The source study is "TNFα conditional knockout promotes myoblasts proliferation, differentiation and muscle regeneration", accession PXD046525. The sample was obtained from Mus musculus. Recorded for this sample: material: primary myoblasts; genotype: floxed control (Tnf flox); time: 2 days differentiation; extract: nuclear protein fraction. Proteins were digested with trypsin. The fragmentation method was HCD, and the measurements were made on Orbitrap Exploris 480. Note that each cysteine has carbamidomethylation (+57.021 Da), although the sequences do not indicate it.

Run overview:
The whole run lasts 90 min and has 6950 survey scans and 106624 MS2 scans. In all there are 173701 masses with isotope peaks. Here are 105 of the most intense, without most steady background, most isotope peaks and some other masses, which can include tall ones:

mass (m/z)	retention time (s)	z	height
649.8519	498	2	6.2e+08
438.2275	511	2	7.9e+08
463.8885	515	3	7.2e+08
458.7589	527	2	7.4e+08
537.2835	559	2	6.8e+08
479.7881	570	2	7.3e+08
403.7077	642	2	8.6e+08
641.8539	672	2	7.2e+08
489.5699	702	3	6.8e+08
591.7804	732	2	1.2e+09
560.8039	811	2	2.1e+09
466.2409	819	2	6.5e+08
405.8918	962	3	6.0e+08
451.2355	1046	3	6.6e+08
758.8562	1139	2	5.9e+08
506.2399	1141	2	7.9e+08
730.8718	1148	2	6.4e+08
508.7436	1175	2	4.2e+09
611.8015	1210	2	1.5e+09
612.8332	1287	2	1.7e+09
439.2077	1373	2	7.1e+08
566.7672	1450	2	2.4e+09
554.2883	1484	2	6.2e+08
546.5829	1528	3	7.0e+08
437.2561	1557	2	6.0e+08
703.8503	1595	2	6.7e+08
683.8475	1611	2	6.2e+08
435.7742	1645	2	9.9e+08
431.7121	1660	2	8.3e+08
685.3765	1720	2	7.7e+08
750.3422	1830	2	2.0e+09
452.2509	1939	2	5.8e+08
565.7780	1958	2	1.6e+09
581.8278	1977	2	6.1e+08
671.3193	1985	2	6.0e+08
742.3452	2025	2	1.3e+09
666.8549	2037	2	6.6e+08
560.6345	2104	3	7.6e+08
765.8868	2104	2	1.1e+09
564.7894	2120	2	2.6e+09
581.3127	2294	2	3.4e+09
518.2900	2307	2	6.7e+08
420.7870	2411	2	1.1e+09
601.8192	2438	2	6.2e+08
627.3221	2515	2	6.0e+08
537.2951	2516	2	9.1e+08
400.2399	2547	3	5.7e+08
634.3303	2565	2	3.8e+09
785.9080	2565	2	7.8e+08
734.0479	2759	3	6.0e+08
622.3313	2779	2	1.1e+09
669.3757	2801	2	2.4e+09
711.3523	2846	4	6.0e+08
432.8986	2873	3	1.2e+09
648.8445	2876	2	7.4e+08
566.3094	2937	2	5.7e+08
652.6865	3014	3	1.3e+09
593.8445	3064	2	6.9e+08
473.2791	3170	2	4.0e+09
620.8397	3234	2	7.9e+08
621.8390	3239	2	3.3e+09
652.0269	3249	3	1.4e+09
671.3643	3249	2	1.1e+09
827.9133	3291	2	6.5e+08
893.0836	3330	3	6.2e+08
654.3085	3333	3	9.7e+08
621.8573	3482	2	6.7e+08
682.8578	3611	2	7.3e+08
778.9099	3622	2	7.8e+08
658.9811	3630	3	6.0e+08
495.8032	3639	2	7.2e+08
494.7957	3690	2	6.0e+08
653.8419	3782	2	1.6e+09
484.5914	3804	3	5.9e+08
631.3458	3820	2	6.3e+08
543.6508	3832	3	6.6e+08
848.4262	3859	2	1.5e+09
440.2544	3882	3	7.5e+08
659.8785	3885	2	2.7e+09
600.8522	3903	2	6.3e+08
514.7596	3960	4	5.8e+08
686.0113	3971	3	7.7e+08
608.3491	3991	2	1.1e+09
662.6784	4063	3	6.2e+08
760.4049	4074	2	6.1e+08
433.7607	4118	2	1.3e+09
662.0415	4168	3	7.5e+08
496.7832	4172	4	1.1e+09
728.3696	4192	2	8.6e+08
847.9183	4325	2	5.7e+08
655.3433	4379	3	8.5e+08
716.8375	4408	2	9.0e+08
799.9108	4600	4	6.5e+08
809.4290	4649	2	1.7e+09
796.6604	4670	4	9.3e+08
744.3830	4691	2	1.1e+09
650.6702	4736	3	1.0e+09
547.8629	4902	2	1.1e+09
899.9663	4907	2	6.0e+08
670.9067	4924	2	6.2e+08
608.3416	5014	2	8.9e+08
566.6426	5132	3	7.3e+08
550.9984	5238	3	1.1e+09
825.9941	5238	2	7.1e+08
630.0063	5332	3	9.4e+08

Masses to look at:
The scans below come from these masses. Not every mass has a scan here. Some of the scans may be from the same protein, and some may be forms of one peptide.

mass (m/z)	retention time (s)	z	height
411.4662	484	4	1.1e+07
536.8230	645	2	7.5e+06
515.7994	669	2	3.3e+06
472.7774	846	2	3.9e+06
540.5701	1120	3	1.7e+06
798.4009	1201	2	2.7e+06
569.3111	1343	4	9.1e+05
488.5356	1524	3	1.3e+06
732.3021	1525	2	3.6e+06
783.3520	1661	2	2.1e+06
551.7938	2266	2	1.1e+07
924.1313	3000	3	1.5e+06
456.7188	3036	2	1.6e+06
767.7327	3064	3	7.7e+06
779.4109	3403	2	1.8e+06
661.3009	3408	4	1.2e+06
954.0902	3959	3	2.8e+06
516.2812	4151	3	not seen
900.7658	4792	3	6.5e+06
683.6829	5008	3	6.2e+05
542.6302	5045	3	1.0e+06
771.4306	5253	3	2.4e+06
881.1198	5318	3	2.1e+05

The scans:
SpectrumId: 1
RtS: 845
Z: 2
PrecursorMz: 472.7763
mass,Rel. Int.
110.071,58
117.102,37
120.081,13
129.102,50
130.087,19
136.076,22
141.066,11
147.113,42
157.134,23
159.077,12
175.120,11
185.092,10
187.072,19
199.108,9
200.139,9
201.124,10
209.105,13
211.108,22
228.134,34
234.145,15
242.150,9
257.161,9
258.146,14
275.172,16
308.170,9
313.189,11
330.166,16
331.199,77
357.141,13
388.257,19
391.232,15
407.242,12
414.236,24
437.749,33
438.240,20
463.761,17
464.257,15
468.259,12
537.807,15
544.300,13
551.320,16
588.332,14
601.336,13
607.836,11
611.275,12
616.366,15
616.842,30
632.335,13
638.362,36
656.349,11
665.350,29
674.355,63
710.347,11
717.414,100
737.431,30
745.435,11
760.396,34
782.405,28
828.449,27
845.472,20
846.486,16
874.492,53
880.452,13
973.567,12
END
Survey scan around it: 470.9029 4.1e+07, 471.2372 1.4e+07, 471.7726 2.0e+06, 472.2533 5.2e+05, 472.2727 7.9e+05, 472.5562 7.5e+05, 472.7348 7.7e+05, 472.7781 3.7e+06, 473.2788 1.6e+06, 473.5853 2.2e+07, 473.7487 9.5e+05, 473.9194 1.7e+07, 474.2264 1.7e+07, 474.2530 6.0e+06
Interpreted peaks: y_1 (147.113); y_2 (275.172); y_3 (388.257); y_5 (616.366); y_6 (717.414); y_7 (845.472); b_2 (228.134); y_1-18 (129.102); y_1-17 (130.087); y_2-18 (257.161); y_2-17 (258.146); y_7-17 (828.449); y_7-18^2 (414.236); b_2-17 (211.108); a_2 (200.139); precursor-17^2 (464.257); int. TEV (330.166)
ID: VQTEVLQK
Confidence: 0.99
Source protein: Probable rRNA-processing protein EBP2 (Ebna1bp2, Q9D903)

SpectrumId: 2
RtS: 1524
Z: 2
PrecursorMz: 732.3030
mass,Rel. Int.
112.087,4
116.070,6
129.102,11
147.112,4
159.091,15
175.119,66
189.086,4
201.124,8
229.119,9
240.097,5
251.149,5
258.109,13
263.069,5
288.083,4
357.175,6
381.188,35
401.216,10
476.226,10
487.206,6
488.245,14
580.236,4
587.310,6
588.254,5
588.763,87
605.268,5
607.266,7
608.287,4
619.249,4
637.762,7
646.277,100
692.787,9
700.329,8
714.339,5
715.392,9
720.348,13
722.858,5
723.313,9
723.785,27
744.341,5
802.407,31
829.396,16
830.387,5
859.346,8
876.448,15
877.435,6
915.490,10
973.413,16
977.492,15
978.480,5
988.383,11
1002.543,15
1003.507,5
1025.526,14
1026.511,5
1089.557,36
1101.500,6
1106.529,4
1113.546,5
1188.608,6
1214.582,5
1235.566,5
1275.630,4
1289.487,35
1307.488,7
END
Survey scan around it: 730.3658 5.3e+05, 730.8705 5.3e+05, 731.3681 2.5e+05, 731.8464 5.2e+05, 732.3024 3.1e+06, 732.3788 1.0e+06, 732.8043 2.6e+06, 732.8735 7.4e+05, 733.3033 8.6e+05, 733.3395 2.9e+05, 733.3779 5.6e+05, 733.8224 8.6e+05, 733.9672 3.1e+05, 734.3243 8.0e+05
Interpreted peaks: y_1 (175.119); y_3 (476.226); y_4 (605.268); y_5^2 (381.188); y_8^2 (588.763); y_9^2 (646.277); b_3 (288.083); b_8 (988.383); b_10 (1289.487); y_5-17 (744.341); y_7-17 (973.413); y_7-17^2 (487.206); y_9-17^2 (637.762); precursor-17^2 (723.785); immonium R-17 (112.087); immonium W (159.091)
ID: GDDWNDREWDR
Confidence: 0.99
Source protein: Serrate RNA effector molecule homolog (Srrt, Q99MR6)
Probable second peptide in the scan: IDEETGVIETSDR, charge 2, m/z 732.35; its peaks: b_2 (229.119); b_5 (588.254); y_5 (607.266); y_6 (720.348); y_8 (876.448); y_9 (977.492); y_10 (1106.529)

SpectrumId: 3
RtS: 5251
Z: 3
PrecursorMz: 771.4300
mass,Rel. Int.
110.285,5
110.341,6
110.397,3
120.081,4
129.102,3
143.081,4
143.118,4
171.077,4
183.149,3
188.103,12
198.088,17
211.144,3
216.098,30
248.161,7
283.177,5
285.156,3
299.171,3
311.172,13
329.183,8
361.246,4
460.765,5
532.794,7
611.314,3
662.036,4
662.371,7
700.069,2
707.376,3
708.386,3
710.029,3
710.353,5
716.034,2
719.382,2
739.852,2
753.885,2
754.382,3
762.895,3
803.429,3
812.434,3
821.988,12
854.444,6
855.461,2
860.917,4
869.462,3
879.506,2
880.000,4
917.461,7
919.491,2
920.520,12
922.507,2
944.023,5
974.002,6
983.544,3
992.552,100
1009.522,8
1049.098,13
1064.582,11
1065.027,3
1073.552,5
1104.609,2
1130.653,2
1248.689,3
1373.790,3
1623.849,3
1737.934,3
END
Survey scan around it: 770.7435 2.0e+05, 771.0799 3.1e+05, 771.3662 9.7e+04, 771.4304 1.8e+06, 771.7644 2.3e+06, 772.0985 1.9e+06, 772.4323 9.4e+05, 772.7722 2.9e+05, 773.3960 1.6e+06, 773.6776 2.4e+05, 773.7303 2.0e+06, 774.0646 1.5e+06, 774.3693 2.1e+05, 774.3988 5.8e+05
Interpreted peaks: y_2 (248.161); y_3 (361.246); y_6 (707.376); y_7 (854.444); y_9 (1064.582); y_9^2 (532.794); y_12 (1373.790); y_14^2 (821.988); y_15^2 (879.506); y_16^2 (944.023); y_17^2 (992.552); y_17^3 (662.036); y_18^2 (1049.098); b_2 (216.098); b_3 (329.183); b_11 (1248.689); y_1-18 (129.102); y_17-18^2 (983.544); b_2-18 (198.088); b_3-18 (311.172); a_2 (188.103); int. LP-28 (183.149); int. LP (211.144); int. PEDLR (611.314); immonium F (120.081); y_17^3 isotope (662.371); y_15^2 isotope (880.000)
ID: NTLPEDLRPIVPLFCSVLTK
Confidence: 0.99
Source protein: Presequence protease, mitochondrial (Pitrm1, Q8K411)

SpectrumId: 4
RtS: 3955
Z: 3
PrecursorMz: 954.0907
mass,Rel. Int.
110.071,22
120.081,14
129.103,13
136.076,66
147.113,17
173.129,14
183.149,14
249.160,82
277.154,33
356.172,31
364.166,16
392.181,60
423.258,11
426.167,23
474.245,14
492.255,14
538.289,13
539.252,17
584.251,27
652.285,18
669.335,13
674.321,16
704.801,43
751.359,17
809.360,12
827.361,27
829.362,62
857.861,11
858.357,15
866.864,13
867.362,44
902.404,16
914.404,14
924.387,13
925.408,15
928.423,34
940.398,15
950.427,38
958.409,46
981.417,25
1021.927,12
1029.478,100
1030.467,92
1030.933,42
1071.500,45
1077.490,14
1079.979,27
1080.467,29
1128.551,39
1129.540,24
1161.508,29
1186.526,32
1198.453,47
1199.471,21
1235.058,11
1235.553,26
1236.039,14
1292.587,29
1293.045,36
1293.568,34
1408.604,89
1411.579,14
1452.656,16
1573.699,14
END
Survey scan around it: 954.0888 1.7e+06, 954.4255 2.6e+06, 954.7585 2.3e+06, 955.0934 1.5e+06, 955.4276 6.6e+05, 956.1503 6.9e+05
Interpreted peaks: y_1 (147.113); y_3 (364.166); y_5 (584.251); y_8 (867.362); y_9 (924.387); y_10 (981.417); y_12 (1198.453); y_14 (1408.604); y_14^2 (704.801); y_19^2 (950.427); y_21^2 (1079.979); y_22^2 (1161.508); y_23^2 (1235.058); b_2 (277.154); b_3 (392.181); b_4 (539.252); b_12 (1452.656); y_1-18 (129.103); y_20-17^2 (1021.927); a_2 (249.160); int. YDF (426.167); int. PGHTV (492.255); immonium H (110.071); immonium F (120.081); immonium Y (136.076); y_23^2 isotope (1235.553)
ID: LYDFYVCPGHTVPIGCGGPGEGYCGK
Confidence: 0.99
Source protein: a variant or close relative of MLV-related proviral Env polyprotein (P10404)

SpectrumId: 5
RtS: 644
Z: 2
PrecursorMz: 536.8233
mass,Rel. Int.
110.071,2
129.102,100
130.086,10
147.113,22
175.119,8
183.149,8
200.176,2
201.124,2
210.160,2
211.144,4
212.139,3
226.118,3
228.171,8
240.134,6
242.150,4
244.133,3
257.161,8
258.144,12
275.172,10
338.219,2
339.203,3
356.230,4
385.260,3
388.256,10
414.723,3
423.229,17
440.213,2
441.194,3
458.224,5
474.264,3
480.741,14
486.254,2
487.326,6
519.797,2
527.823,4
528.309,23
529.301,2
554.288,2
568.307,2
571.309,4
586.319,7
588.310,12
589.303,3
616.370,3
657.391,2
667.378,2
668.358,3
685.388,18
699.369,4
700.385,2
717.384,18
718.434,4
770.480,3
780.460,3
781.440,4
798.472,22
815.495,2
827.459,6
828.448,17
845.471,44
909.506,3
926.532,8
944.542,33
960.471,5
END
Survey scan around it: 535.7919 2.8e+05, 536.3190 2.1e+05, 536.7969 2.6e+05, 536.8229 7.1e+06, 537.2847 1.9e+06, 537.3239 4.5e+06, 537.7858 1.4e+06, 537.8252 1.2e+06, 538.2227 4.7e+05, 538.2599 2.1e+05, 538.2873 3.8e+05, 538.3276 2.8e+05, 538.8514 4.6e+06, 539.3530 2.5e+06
Relative to scan 1, this peptide measures about 128.09 Da heavier. Recurring here: scan 1's y_1, y_2, y_3, y_5 and y_7. Moved by the same mass: scan 1's b_2 to 356.230 (b_3 here).
Interpreted peaks: y_1 (147.113); y_2 (275.172); y_3 (388.256); y_4 (487.326); y_5 (616.370); y_7 (845.471); y_8 (944.542); b_2 (228.171); b_3 (356.230); b_5 (586.319); b_6 (685.388); b_7 (798.472); b_8 (926.532); y_1-18 (129.102); y_1-17 (130.086); y_2-18 (257.161); y_2-17 (258.144); y_6-17 (700.385); y_7-18 (827.459); y_7-17 (828.448); y_7-17^2 (414.723); b_2-18 (210.160); b_2-17 (211.144); b_3-18 (338.219); b_3-17 (339.203); b_5-18 (568.307); b_6-18 (667.378); b_6-17 (668.358); b_7-18 (780.460); b_7-17 (781.440); b_8-17 (909.506); a_2 (200.176); a_6 (657.391); a_7 (770.480); precursor-17^2 (528.309); int. LQ (242.150); int. VQTE (458.224)
ID: KVQTEVLQK
Confidence: 0.99
Source protein: Probable rRNA-processing protein EBP2 (Ebna1bp2, Q9D903)
Probable second peptide in the scan: LDKENAIDR, charge 2, m/z 537.28; its peaks: y_1 (175.119); y_4 (474.264); b_4 (486.254); y_5 (588.310); y_8 (960.471)

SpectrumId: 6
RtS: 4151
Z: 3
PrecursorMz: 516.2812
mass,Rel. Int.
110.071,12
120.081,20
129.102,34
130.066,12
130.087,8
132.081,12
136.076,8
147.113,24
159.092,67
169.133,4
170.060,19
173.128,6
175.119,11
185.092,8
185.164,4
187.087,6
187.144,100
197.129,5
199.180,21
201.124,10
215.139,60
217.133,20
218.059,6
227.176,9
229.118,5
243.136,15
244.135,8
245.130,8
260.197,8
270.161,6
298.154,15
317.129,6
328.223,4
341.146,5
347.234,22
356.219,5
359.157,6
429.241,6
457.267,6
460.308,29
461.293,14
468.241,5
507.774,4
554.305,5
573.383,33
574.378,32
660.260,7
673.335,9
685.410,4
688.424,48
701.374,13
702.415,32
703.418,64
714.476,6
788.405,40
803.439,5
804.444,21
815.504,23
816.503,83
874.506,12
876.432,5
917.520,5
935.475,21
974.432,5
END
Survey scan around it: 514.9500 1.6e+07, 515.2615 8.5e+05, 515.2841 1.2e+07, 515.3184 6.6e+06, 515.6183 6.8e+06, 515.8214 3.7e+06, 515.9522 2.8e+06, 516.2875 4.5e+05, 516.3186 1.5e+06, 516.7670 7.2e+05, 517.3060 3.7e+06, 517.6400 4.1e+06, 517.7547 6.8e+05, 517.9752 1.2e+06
Interpreted peaks: y_1 (147.113); y_2 (260.197); y_3 (347.234); y_4 (460.308); y_6 (688.424); y_7 (874.506); b_6 (673.335); b_8 (974.432); y_1-18 (129.102); y_1-17 (130.087); y_7-17^2 (429.241); b_2-17 (298.154); int. PSSS (359.157); int. PSSSWD (660.260); immonium W (159.092)
ID: WKPSSSWDLISLK
Confidence: 0.99
Source protein: MLV-related proviral Env polyprotein (P10404)

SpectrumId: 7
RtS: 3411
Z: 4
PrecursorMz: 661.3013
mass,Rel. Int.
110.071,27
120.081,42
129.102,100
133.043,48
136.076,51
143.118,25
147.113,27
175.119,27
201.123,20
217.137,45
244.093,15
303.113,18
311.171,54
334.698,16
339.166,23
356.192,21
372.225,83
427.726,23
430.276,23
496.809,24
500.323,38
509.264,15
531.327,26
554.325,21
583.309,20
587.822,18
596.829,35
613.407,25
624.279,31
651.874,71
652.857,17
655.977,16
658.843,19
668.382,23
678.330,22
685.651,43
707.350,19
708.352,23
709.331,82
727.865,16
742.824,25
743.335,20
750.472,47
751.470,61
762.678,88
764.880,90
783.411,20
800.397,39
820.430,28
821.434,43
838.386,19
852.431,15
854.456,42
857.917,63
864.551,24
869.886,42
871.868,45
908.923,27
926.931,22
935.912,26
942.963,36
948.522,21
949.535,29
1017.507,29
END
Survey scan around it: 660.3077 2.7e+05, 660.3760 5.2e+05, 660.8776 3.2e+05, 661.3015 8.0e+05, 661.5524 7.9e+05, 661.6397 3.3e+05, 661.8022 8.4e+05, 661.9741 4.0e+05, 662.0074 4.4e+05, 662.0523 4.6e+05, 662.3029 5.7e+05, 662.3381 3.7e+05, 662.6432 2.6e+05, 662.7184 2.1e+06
Interpreted peaks: y_1 (175.119); y_4 (430.276); y_5 (531.327); y_6 (668.382); y_6^2 (334.698); y_7 (783.411); y_8 (854.456); y_8^2 (427.726); y_9 (1017.507); y_9^2 (509.264); y_12^2 (742.824); y_14^2 (871.868); y_15^2 (935.912); y_15^3 (624.279); y_17^3 (685.651); y_18^3 (709.331); y_19^3 (762.678); y_22^3 (838.386); b_3 (244.093); b_4-18 (339.166); int. CAA (303.113); immonium H (110.071); immonium F (120.081); immonium C(cam) (133.043); immonium Y (136.076)
ID: EGGLCAALKEECCFYADHTGVVR
Confidence: 0.99
Source protein: MLV-related proviral Env polyprotein (P10404)

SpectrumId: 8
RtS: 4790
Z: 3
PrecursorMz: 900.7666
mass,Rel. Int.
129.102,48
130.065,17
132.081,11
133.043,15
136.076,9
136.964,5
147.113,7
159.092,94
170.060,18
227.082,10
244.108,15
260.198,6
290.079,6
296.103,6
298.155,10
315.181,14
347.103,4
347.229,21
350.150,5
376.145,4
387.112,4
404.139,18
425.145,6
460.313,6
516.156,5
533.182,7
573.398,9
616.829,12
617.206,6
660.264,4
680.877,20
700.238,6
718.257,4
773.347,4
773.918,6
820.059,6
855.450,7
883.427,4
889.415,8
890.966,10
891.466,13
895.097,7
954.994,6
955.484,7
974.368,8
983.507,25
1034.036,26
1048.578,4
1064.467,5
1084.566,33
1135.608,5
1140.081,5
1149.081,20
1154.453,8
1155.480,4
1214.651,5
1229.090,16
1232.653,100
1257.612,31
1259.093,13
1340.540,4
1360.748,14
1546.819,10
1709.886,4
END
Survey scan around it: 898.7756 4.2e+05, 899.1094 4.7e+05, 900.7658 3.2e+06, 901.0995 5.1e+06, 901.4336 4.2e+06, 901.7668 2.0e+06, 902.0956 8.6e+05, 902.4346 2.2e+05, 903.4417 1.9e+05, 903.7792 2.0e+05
Relative to scan 6, the neutral mass is about 1153.46 Da heavier. The peaks in common include that scan's y_1, y_2, y_3 and y_4.
Interpreted peaks: y_1 (147.113); y_2 (260.198); y_3 (347.229); y_4 (460.313); y_5 (573.398); y_9 (1048.578); y_10 (1135.608); y_11 (1232.653); y_11^2 (616.829); y_12 (1360.748); y_12^2 (680.877); y_13 (1546.819); y_13^2 (773.918); y_14 (1709.886); y_14^2 (855.450); y_15^2 (890.966); y_16^2 (954.994); y_17^2 (983.507); y_18^2 (1034.036); y_19^2 (1084.566); y_20^2 (1149.081); y_21^2 (1229.090); y_22^2 (1257.612); b_2 (244.108); b_3 (404.139); b_4 (533.182); b_10 (1154.453); b_11 (1340.540); y_1-18 (129.102); y_11-18 (1214.651); y_20-18^2 (1140.081); b_9-17 (974.368); a_3 (376.145); precursor-17^3 (895.097); int. CE (290.079); int. WK (315.181); int. GCE (347.103); int. YW (350.150); int. PSSSWD (660.264); immonium C(cam) (133.043); immonium Y (136.076); immonium W (159.092); y_15^2 isotope (891.466)
ID: WGCETTGQAYWKPSSSWDLISLK
Confidence: 0.99
Source protein: MLV-related proviral Env polyprotein (P10404)

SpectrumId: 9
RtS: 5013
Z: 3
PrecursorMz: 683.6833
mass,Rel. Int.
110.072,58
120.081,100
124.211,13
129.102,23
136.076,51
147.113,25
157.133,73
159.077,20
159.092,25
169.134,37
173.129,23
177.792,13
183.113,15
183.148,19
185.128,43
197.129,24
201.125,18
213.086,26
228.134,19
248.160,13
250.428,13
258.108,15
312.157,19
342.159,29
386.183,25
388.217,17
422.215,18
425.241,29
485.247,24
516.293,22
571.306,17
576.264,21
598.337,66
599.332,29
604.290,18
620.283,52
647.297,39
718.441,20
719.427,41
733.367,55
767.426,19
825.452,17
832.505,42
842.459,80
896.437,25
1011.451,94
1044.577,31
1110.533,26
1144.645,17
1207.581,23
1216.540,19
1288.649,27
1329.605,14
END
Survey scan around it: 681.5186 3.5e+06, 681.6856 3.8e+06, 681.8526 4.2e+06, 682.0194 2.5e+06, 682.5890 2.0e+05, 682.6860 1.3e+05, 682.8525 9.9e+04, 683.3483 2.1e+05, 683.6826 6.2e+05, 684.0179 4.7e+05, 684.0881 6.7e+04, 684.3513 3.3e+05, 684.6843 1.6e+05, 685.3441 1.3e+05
Interpreted peaks: y_5 (620.283); y_6 (733.367); y_7 (896.437); y_8 (1011.451); y_9 (1110.533); y_10 (1207.581); y_10^2 (604.290); b_3 (386.183); b_4 (485.247); b_5 (598.337); b_7 (842.459); int. PV-28 (169.134); int. PV (197.129); int. PVN(+0.98) (312.157); immonium H (110.072); immonium F (120.081); immonium Y (136.076)
ID: THFVLPFPVN(+0.98)YIGECVR
Confidence: 0.99
Source protein: Presequence protease, mitochondrial (Pitrm1, Q8K411)

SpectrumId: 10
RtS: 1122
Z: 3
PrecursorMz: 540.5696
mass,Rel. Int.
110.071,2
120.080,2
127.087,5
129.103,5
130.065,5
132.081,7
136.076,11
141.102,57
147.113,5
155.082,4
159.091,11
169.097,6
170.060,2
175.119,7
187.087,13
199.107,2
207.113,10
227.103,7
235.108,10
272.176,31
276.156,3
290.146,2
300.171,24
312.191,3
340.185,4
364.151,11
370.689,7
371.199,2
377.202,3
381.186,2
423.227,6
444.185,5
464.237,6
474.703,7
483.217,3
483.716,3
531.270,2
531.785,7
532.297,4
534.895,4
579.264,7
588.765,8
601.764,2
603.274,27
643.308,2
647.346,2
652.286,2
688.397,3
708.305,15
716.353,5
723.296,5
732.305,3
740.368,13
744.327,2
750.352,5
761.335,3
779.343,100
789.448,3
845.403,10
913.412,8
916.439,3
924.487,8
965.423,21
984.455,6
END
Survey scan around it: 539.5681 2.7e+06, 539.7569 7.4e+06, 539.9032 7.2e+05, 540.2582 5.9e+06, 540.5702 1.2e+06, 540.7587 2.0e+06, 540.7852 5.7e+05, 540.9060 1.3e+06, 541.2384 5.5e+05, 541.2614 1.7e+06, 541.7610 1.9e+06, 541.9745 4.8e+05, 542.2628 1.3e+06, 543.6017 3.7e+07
Against scan 2, the neutral mass is about 156.10 Da heavier. Shared peaks include that scan's y_1, y_5^2 and y_8^2. Moved by the same mass: scan 2's b_3 to 444.185 (b_4 here).
Interpreted peaks: y_1 (175.119); y_2 (290.146); y_5^2 (381.186); y_8^2 (588.765); y_11^2 (732.305); b_4 (444.185); b_11^2 (723.296); precursor-17^3 (534.895); immonium W (159.091)
ID: RGDDWNDREWDR
Confidence: 0.90
Source protein: Serrate RNA effector molecule homolog (Srrt, Q99MR6)
Probable second peptide in the scan: LWAEDSTEK, charge 2, m/z 539.76; its peaks: y_1 (147.113); y_2 (276.156); b_2 (300.171); y_3 (377.202); y_4 (464.237); y_5 (579.264); y_6 (708.305); y_7 (779.343); y_8 (965.423)

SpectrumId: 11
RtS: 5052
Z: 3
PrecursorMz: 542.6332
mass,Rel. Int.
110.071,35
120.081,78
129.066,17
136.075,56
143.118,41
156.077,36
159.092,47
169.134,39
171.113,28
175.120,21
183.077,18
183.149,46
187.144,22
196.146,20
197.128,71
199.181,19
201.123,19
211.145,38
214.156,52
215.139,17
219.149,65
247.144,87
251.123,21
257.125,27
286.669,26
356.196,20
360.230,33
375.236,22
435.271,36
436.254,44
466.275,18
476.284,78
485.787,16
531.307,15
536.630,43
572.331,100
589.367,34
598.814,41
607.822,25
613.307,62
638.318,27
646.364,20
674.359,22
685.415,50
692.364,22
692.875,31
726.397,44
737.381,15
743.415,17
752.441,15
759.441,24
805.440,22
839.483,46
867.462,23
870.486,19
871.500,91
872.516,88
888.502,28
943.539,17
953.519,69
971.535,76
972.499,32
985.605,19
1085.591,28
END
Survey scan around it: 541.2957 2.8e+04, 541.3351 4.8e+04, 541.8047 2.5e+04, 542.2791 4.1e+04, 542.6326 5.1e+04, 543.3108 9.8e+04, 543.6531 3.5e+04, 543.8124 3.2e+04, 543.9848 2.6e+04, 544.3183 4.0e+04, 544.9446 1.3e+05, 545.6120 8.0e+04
Interpreted peaks: y_1 (175.120); y_3 (435.271); y_4 (572.331); y_4^2 (286.669); y_5 (685.415); y_6 (871.500); y_6^2 (436.254); y_7^2 (485.787); y_8 (1085.591); y_9^2 (607.822); y_11^2 (692.875); b_12^2 (726.397); y_7-17 (953.519); y_9-18^2 (598.814); b_6-18 (638.318); b_7-18 (737.381); a_2 (214.156); precursor-18^3 (536.630); immonium H (110.071); immonium F (120.081); immonium W (159.092)
ID: QIGLEN(+0.98)VWLHFIR
Confidence: 0.99
Source protein: Procollagen-lysine,2-oxoglutarate 5-dioxygenase 2 (Plod2, Q9R0B9)

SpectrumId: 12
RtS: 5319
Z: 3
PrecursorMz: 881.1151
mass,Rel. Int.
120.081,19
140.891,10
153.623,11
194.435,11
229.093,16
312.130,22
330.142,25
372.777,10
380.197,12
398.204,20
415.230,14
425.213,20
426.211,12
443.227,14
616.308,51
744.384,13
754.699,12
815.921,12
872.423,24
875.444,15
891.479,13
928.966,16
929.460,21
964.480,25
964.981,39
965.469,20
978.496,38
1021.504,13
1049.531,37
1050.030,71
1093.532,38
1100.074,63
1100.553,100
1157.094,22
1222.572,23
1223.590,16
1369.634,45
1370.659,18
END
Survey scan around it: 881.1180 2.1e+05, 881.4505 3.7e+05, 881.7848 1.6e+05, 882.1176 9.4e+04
Interpreted peaks: y_6 (616.308); y_8 (891.479); y_9 (978.496); y_10 (1093.532); y_11 (1222.572); y_12 (1369.634); y_15^2 (872.423); y_16^2 (928.966); y_17^2 (964.480); y_19^2 (1049.531); y_20^2 (1100.074); b_3 (229.093); b_4 (330.142); b_5 (443.227); b_4-18 (312.130); b_5-18 (425.213); a_5 (415.230); precursor-17^3 (875.444); immonium F (120.081); y_16^2 isotope (929.460); y_17^2 isotope (964.981); y_19^2 isotope (1050.030)
ID: GGNTLTGLALNFIFEN(+0.98)SFKPEAGSR
Confidence: 0.99
Source protein: Collagen alpha-1(XIV) chain (Col14a1, Q80X19)

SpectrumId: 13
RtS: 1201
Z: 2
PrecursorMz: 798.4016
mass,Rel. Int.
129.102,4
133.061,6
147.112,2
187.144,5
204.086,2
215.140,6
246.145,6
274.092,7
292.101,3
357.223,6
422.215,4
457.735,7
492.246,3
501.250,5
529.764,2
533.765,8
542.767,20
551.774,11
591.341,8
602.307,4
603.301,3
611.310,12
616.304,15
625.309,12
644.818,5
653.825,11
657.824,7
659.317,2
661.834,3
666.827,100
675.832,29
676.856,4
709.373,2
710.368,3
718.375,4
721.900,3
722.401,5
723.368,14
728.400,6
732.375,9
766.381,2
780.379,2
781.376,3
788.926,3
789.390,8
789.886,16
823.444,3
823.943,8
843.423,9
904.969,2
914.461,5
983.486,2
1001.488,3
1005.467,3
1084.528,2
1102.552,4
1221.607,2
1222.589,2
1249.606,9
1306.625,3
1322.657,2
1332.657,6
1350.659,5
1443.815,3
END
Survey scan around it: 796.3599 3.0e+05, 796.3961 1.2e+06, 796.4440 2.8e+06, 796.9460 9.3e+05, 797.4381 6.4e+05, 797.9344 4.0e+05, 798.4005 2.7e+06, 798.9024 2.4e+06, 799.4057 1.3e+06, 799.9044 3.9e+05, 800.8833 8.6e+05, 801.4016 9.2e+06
Interpreted peaks: y_1 (133.061); y_2 (246.145); y_9 (1005.467); b_3 (357.223); b_5 (591.341); b_6 (728.400); b_7 (843.423); b_7^2 (422.215); b_8 (914.461); b_8^2 (457.735); b_9 (1001.488); b_9^2 (501.250); b_10 (1102.552); b_10^2 (551.774); b_11 (1249.606); b_11^2 (625.309); b_12 (1350.659); b_12^2 (675.832); b_13^2 (732.375); b_9-18 (983.486); b_9-18^2 (492.246); b_10-18 (1084.528); b_10-18^2 (542.767); b_11-18^2 (616.304); b_12-18 (1332.657); b_12-18^2 (666.827); b_13-18^2 (723.368); a_11 (1221.607); a_12 (1322.657); precursor-18^2 (789.390); precursor-17^2 (789.886); int. TI-28 (187.144); int. TI (215.140)
ID: SLRPHHDASTFTIN
Confidence: 0.99
Source protein: Procollagen-lysine,2-oxoglutarate 5-dioxygenase 2 (Plod2, Q9R0B9)

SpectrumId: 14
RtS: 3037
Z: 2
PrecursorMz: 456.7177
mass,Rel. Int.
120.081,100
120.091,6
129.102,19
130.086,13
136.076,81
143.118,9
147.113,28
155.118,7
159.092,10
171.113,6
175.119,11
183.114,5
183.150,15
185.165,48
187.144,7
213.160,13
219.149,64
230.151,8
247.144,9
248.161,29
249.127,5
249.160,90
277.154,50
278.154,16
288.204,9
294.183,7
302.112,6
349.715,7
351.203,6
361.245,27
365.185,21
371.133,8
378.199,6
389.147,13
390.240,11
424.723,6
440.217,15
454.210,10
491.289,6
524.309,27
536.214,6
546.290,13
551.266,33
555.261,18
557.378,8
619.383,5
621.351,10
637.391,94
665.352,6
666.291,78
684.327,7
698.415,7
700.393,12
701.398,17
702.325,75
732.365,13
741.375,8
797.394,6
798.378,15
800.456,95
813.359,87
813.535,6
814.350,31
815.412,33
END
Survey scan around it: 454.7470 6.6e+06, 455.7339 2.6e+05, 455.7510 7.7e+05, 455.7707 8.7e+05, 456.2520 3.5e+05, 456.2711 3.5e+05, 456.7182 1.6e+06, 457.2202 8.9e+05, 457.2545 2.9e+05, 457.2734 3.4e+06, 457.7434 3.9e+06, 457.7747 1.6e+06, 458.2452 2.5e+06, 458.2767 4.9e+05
Interpreted peaks: y_1 (147.113); y_2 (278.154); y_3 (365.185); y_4 (551.266); y_5 (666.291); y_6 (813.359); b_2 (247.144); y_1-18 (129.102); y_1-17 (130.086); a_2 (219.149); int. DWS-18 (371.133); int. DWS (389.147); int. FDWS (536.214); immonium F (120.081); immonium W (159.092)
ID: VFDWSMK
Confidence: 0.99
Source protein: Pogo transposable element with ZNF domain (Pogz, Q8BZH4)
Probable second peptide in the scan: IYLYLTK, charge 2, m/z 457.27; its peaks: y_2 (248.161); b_2 (277.154); y_3 (361.245); b_3 (390.240); y_4 (524.309); y_5 (637.391); y_6 (800.456)

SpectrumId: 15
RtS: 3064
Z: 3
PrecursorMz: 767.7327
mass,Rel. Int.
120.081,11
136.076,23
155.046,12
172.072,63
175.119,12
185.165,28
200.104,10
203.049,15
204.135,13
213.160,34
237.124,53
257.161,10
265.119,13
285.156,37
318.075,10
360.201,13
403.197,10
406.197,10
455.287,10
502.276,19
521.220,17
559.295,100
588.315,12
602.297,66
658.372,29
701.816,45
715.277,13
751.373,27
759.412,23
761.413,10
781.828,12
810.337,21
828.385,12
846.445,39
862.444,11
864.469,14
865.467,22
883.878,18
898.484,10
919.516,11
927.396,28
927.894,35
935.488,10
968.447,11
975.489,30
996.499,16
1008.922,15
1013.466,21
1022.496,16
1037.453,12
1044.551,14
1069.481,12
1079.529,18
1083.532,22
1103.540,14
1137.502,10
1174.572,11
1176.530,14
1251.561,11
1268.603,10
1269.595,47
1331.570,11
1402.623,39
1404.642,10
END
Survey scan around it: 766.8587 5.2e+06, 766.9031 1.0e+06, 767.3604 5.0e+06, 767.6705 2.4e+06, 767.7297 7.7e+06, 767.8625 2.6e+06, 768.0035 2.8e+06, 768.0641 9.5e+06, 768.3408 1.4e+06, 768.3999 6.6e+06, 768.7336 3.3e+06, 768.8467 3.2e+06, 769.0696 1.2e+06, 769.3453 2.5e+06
Interpreted peaks: y_1 (175.119); y_5 (502.276); y_6 (559.295); y_7 (658.372); y_8 (759.412); y_9 (846.445); y_10 (975.489); y_11 (1103.540); y_12 (1174.572); b_2 (213.160); b_4 (455.287); b_8 (898.484); a_2 (185.165); int. GGG (172.072)
ID: IVLESLQDTQAQESTVGGGVNR
Confidence: 0.99
Source protein: Collagen alpha-1(XIV) chain (Col14a1, Q80X19)
Probable second peptide in the scan: TYGESMLYLDGQR, charge 2, m/z 766.86; its peaks: b_2 (265.119); y_3 (360.201); y_5 (588.315); y_6 (751.373); y_11 (1268.603)

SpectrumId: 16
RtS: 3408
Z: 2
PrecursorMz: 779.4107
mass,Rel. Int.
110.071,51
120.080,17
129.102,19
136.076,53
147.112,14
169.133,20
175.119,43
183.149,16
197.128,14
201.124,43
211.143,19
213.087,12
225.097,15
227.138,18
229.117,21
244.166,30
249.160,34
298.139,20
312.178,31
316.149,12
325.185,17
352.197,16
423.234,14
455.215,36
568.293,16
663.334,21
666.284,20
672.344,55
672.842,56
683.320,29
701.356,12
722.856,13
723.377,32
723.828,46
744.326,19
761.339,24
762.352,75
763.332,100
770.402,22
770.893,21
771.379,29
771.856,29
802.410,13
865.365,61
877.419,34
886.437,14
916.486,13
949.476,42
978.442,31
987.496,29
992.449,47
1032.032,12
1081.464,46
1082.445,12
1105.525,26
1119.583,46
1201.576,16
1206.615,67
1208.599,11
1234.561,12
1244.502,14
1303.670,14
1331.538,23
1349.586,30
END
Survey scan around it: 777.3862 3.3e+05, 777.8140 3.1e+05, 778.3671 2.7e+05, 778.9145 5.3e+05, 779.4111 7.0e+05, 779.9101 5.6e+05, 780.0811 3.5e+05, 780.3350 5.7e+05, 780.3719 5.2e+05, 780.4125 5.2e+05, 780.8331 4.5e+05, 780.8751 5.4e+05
Interpreted peaks: y_1 (175.119); y_5 (701.356); y_6 (802.410); y_7 (949.476); y_9 (1119.583); y_10 (1206.615); y_11^2 (672.344); y_12^2 (722.856); b_3 (352.197); y_11-18^2 (663.334); b_2-18 (197.128); precursor-18^2 (770.402); precursor-17^2 (770.893); immonium H (110.071); immonium F (120.080); immonium Y (136.076); y_11^2 isotope (672.842)
ID: LTHSGIFTLYSYR
Confidence: 0.99
Source protein: Presequence protease, mitochondrial (Pitrm1, Q8K411)

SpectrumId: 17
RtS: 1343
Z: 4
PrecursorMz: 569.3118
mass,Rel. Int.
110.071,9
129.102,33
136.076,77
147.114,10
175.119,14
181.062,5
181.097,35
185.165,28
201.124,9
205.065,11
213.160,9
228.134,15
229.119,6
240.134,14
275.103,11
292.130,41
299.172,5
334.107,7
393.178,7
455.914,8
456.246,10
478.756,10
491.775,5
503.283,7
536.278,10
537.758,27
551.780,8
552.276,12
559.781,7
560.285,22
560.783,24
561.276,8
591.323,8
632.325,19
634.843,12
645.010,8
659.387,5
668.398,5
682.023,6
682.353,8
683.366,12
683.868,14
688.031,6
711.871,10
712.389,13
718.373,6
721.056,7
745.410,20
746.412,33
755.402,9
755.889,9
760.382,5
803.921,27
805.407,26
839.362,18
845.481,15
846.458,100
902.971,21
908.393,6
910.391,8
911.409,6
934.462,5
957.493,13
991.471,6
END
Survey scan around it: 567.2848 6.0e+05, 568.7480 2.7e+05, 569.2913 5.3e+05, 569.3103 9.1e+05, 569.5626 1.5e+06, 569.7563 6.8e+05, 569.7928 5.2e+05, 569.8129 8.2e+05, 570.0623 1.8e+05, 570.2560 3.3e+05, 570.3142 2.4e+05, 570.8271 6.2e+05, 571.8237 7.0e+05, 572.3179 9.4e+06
Interpreted peaks: y_1 (175.119); y_6 (659.387); y_7 (746.412); y_8 (845.481); y_9^2 (491.775); y_12^2 (591.323); y_13^2 (634.843); y_14^2 (683.366); y_14^3 (455.914); y_15^2 (711.871); y_16^2 (755.402); y_17^2 (803.921); y_17^3 (536.278); y_19^2 (902.971); y_20^3 (645.010); y_21^3 (688.031); y_22^3 (721.056); b_2 (213.160); b_6 (668.398); a_2 (185.165); int. EKPT (456.246); immonium H (110.071); y_14^2 isotope (683.868)
ID: IVEKPTPSGPSGAAHVSGSQIVR
Confidence: 0.99
Source protein: Presequence protease, mitochondrial (Pitrm1, Q8K411)

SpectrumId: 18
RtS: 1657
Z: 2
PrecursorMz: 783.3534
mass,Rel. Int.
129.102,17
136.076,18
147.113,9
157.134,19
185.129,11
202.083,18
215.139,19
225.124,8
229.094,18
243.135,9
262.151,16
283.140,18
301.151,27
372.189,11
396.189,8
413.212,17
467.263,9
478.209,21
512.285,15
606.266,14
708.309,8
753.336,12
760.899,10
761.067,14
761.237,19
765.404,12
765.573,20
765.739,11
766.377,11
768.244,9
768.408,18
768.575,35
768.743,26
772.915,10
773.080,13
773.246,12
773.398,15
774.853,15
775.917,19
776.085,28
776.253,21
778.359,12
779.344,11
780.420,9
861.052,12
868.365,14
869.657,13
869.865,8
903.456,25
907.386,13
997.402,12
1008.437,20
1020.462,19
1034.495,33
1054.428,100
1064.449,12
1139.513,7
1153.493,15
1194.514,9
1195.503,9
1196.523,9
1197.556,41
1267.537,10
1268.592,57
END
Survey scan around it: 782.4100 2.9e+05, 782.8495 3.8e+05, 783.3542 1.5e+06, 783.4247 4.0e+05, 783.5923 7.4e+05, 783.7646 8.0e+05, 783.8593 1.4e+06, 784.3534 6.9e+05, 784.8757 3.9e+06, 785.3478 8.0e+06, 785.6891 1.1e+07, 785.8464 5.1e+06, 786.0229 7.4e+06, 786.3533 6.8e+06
Interpreted peaks: y_1 (147.113); y_5 (478.209); y_6 (606.266); y_7 (753.336); y_8 (868.365); y_9 (997.402); y_10 (1054.428); y_11 (1153.493); y_12 (1267.537); b_2 (185.129); b_4 (413.212); b_5 (512.285); y_1-18 (129.102); b_4-17 (396.189); a_2 (157.134)
ID: ALNNVGEDFQGGGCK
Confidence: 0.99
Source protein: Procollagen-lysine,2-oxoglutarate 5-dioxygenase 2 (Plod2, Q9R0B9)

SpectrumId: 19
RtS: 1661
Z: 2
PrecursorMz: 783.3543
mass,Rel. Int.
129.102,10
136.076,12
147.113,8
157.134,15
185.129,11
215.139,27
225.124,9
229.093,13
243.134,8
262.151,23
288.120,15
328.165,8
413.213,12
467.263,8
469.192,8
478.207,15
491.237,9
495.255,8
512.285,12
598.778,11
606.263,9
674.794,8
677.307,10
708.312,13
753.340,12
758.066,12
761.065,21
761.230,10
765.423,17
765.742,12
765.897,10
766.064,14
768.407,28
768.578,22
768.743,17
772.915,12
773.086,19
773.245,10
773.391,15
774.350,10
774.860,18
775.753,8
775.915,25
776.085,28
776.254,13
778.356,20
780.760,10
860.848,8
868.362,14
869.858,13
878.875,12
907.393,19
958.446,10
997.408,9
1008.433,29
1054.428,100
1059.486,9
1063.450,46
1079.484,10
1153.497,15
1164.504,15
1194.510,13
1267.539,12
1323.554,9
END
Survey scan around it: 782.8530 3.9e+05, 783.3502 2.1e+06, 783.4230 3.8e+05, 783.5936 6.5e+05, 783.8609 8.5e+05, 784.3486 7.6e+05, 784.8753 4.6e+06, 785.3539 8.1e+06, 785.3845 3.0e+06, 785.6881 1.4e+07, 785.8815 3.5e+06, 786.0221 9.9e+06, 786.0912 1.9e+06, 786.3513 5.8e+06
Same precursor as scan 18 and at about the same time. The peaks in common include that scan's y_5, y_6, y_7, y_8, y_9, y_10, y_11 and y_12.
Interpreted peaks: y_1 (147.113); y_5 (478.207); y_6 (606.263); y_7 (753.340); y_8 (868.362); y_9 (997.408); y_10 (1054.428); y_11 (1153.497); y_12 (1267.539); b_2 (185.129); b_4 (413.213); b_5 (512.285); y_1-18 (129.102); b_5-17 (495.255); a_2 (157.134); precursor-18^2 (774.350); int. NNV (328.165)
ID: ALNNVGEDFQGGGCK
Confidence: 0.99
Source protein: Procollagen-lysine,2-oxoglutarate 5-dioxygenase 2 (Plod2, Q9R0B9)

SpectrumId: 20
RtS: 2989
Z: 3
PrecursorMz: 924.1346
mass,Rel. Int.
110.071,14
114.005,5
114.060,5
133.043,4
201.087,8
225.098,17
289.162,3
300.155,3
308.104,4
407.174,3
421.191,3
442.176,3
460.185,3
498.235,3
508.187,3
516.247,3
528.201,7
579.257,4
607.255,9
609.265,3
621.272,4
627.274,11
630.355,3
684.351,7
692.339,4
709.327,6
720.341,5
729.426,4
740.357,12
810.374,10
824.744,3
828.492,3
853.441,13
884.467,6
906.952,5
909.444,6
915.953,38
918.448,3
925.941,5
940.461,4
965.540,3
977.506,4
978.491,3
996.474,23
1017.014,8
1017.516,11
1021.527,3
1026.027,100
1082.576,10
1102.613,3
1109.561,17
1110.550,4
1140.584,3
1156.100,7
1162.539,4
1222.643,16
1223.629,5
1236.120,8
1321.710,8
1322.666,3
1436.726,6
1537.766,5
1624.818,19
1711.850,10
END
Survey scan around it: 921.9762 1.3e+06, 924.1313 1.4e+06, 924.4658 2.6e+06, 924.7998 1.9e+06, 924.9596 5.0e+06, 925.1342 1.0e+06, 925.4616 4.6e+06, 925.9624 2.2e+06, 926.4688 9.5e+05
Interpreted peaks: y_3 (289.162); y_6 (630.355); y_7 (729.426); y_8 (828.492); y_10 (1102.613); y_16^2 (884.467); y_18^2 (977.506); y_19^2 (1026.027); y_20^2 (1082.576); y_21^2 (1156.100); y_22^2 (1236.120); b_2 (201.087); b_3 (300.155); b_4 (460.185); b_5 (607.255); b_6 (720.341); y_19-18^2 (1017.014); y_19-17^2 (1017.516); b_4-18 (442.176); a_5 (579.257); a_6 (692.339); precursor-17^3 (918.448); int. CF (308.104); int. VCF (407.174); int. CFI (421.191); immonium H (110.071); immonium C(cam) (133.043)
ID: EAVCFIPGEGHTLQEHHVVLVEGGR
Confidence: 0.99
Source protein: Small ribosomal subunit protein uS12m (Mrps12, O35680)

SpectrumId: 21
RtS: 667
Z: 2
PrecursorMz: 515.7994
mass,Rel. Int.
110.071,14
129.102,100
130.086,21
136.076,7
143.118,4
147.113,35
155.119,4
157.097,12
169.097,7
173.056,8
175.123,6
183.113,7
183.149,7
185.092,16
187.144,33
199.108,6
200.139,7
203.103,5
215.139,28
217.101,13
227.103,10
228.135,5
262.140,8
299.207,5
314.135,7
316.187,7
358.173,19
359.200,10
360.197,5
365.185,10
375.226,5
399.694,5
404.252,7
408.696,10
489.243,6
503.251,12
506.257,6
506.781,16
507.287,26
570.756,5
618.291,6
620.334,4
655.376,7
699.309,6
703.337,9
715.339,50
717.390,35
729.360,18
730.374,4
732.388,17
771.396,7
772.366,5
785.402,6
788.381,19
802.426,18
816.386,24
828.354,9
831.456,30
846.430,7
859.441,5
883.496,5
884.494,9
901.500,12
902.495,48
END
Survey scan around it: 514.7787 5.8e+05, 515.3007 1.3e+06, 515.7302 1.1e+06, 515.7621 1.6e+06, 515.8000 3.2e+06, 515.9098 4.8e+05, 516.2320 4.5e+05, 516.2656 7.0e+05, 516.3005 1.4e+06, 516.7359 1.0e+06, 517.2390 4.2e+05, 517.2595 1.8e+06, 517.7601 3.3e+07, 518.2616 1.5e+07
Interpreted peaks: y_1 (147.113); y_4 (404.252); y_7 (732.388); y_8 (831.456); y_9 (902.495); b_2 (200.139); b_3 (299.207); b_8 (771.396); y_1-18 (129.102); y_1-17 (130.086); b_2-17 (183.113); precursor-17^2 (507.287)
ID: KAVNDVSGLK
Confidence: 0.99
Source protein: Probable rRNA-processing protein EBP2 (Ebna1bp2, Q9D903)

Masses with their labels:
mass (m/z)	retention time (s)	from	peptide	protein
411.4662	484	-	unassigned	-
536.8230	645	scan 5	KVQTEVLQK	Ebna1bp2
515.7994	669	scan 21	KAVNDVSGLK	Ebna1bp2
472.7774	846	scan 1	VQTEVLQK	Ebna1bp2
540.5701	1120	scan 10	RGDDWNDREWDR	Srrt
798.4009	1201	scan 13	SLRPHHDASTFTIN	Plod2
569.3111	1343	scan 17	IVEKPTPSGPSGAAHVSGSQIVR	Pitrm1
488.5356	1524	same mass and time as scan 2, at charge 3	GDDWNDREWDR	Srrt
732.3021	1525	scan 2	GDDWNDREWDR	Srrt
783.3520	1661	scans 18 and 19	ALNNVGEDFQGGGCK	Plod2
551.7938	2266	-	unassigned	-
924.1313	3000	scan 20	EAVCFIPGEGHTLQEHHVVLVEGGR	Mrps12
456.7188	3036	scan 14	VFDWSMK	Pogz
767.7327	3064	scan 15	IVLESLQDTQAQESTVGGGVNR	Col14a1
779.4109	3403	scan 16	LTHSGIFTLYSYR	Pitrm1
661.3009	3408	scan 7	EGGLCAALKEECCFYADHTGVVR	MLV-related proviral Env polyprotein (P10404)
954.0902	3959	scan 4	LYDFYVCPGHTVPIGCGGPGEGYCGK	a variant or close relative of MLV-related proviral Env polyprotein (P10404)
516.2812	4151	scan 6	WKPSSSWDLISLK	MLV-related proviral Env polyprotein (P10404)
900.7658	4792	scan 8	WGCETTGQAYWKPSSSWDLISLK	MLV-related proviral Env polyprotein (P10404)
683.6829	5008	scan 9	THFVLPFPVN(+0.98)YIGECVR	Pitrm1
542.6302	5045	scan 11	QIGLEN(+0.98)VWLHFIR	Plod2
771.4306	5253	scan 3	NTLPEDLRPIVPLFCSVLTK	Pitrm1
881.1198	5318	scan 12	GGNTLTGLALNFIFEN(+0.98)SFKPEAGSR	Col14a1

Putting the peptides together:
- Scans 1, 5 and 21: 3 peptides of Probable rRNA-processing protein EBP2 (Ebna1bp2, Q9D903). These scans cover residues 45-54 and 179-187 of its 306 residues.
- Scans 2 and 10: 2 peptides of Serrate RNA effector molecule homolog (Srrt, Q99MR6). These scans cover residues 34-45 of its 875 residues.
- Scans 3, 9, 16 and 17: 4 peptides of Presequence protease, mitochondrial (Pitrm1, Q8K411). These scans cover residues 605-624, 817-839, 854-870 and 911-923 of its 1036 residues.
- Scans 4, 6, 7 and 8: 4 peptides of MLV-related proviral Env polyprotein (P10404) or of its close relatives.
- Scans 11, 13, 18 and 19: 3 peptides of Procollagen-lysine,2-oxoglutarate 5-dioxygenase 2 (Plod2, Q9R0B9). These scans cover residues 615-627, 662-675 and 677-691 of its 737 residues.
- Scans 12 and 15: 2 peptides of Collagen alpha-1(XIV) chain (Col14a1, Q80X19). These scans cover residues 233-257 and 951-972 of its 1797 residues.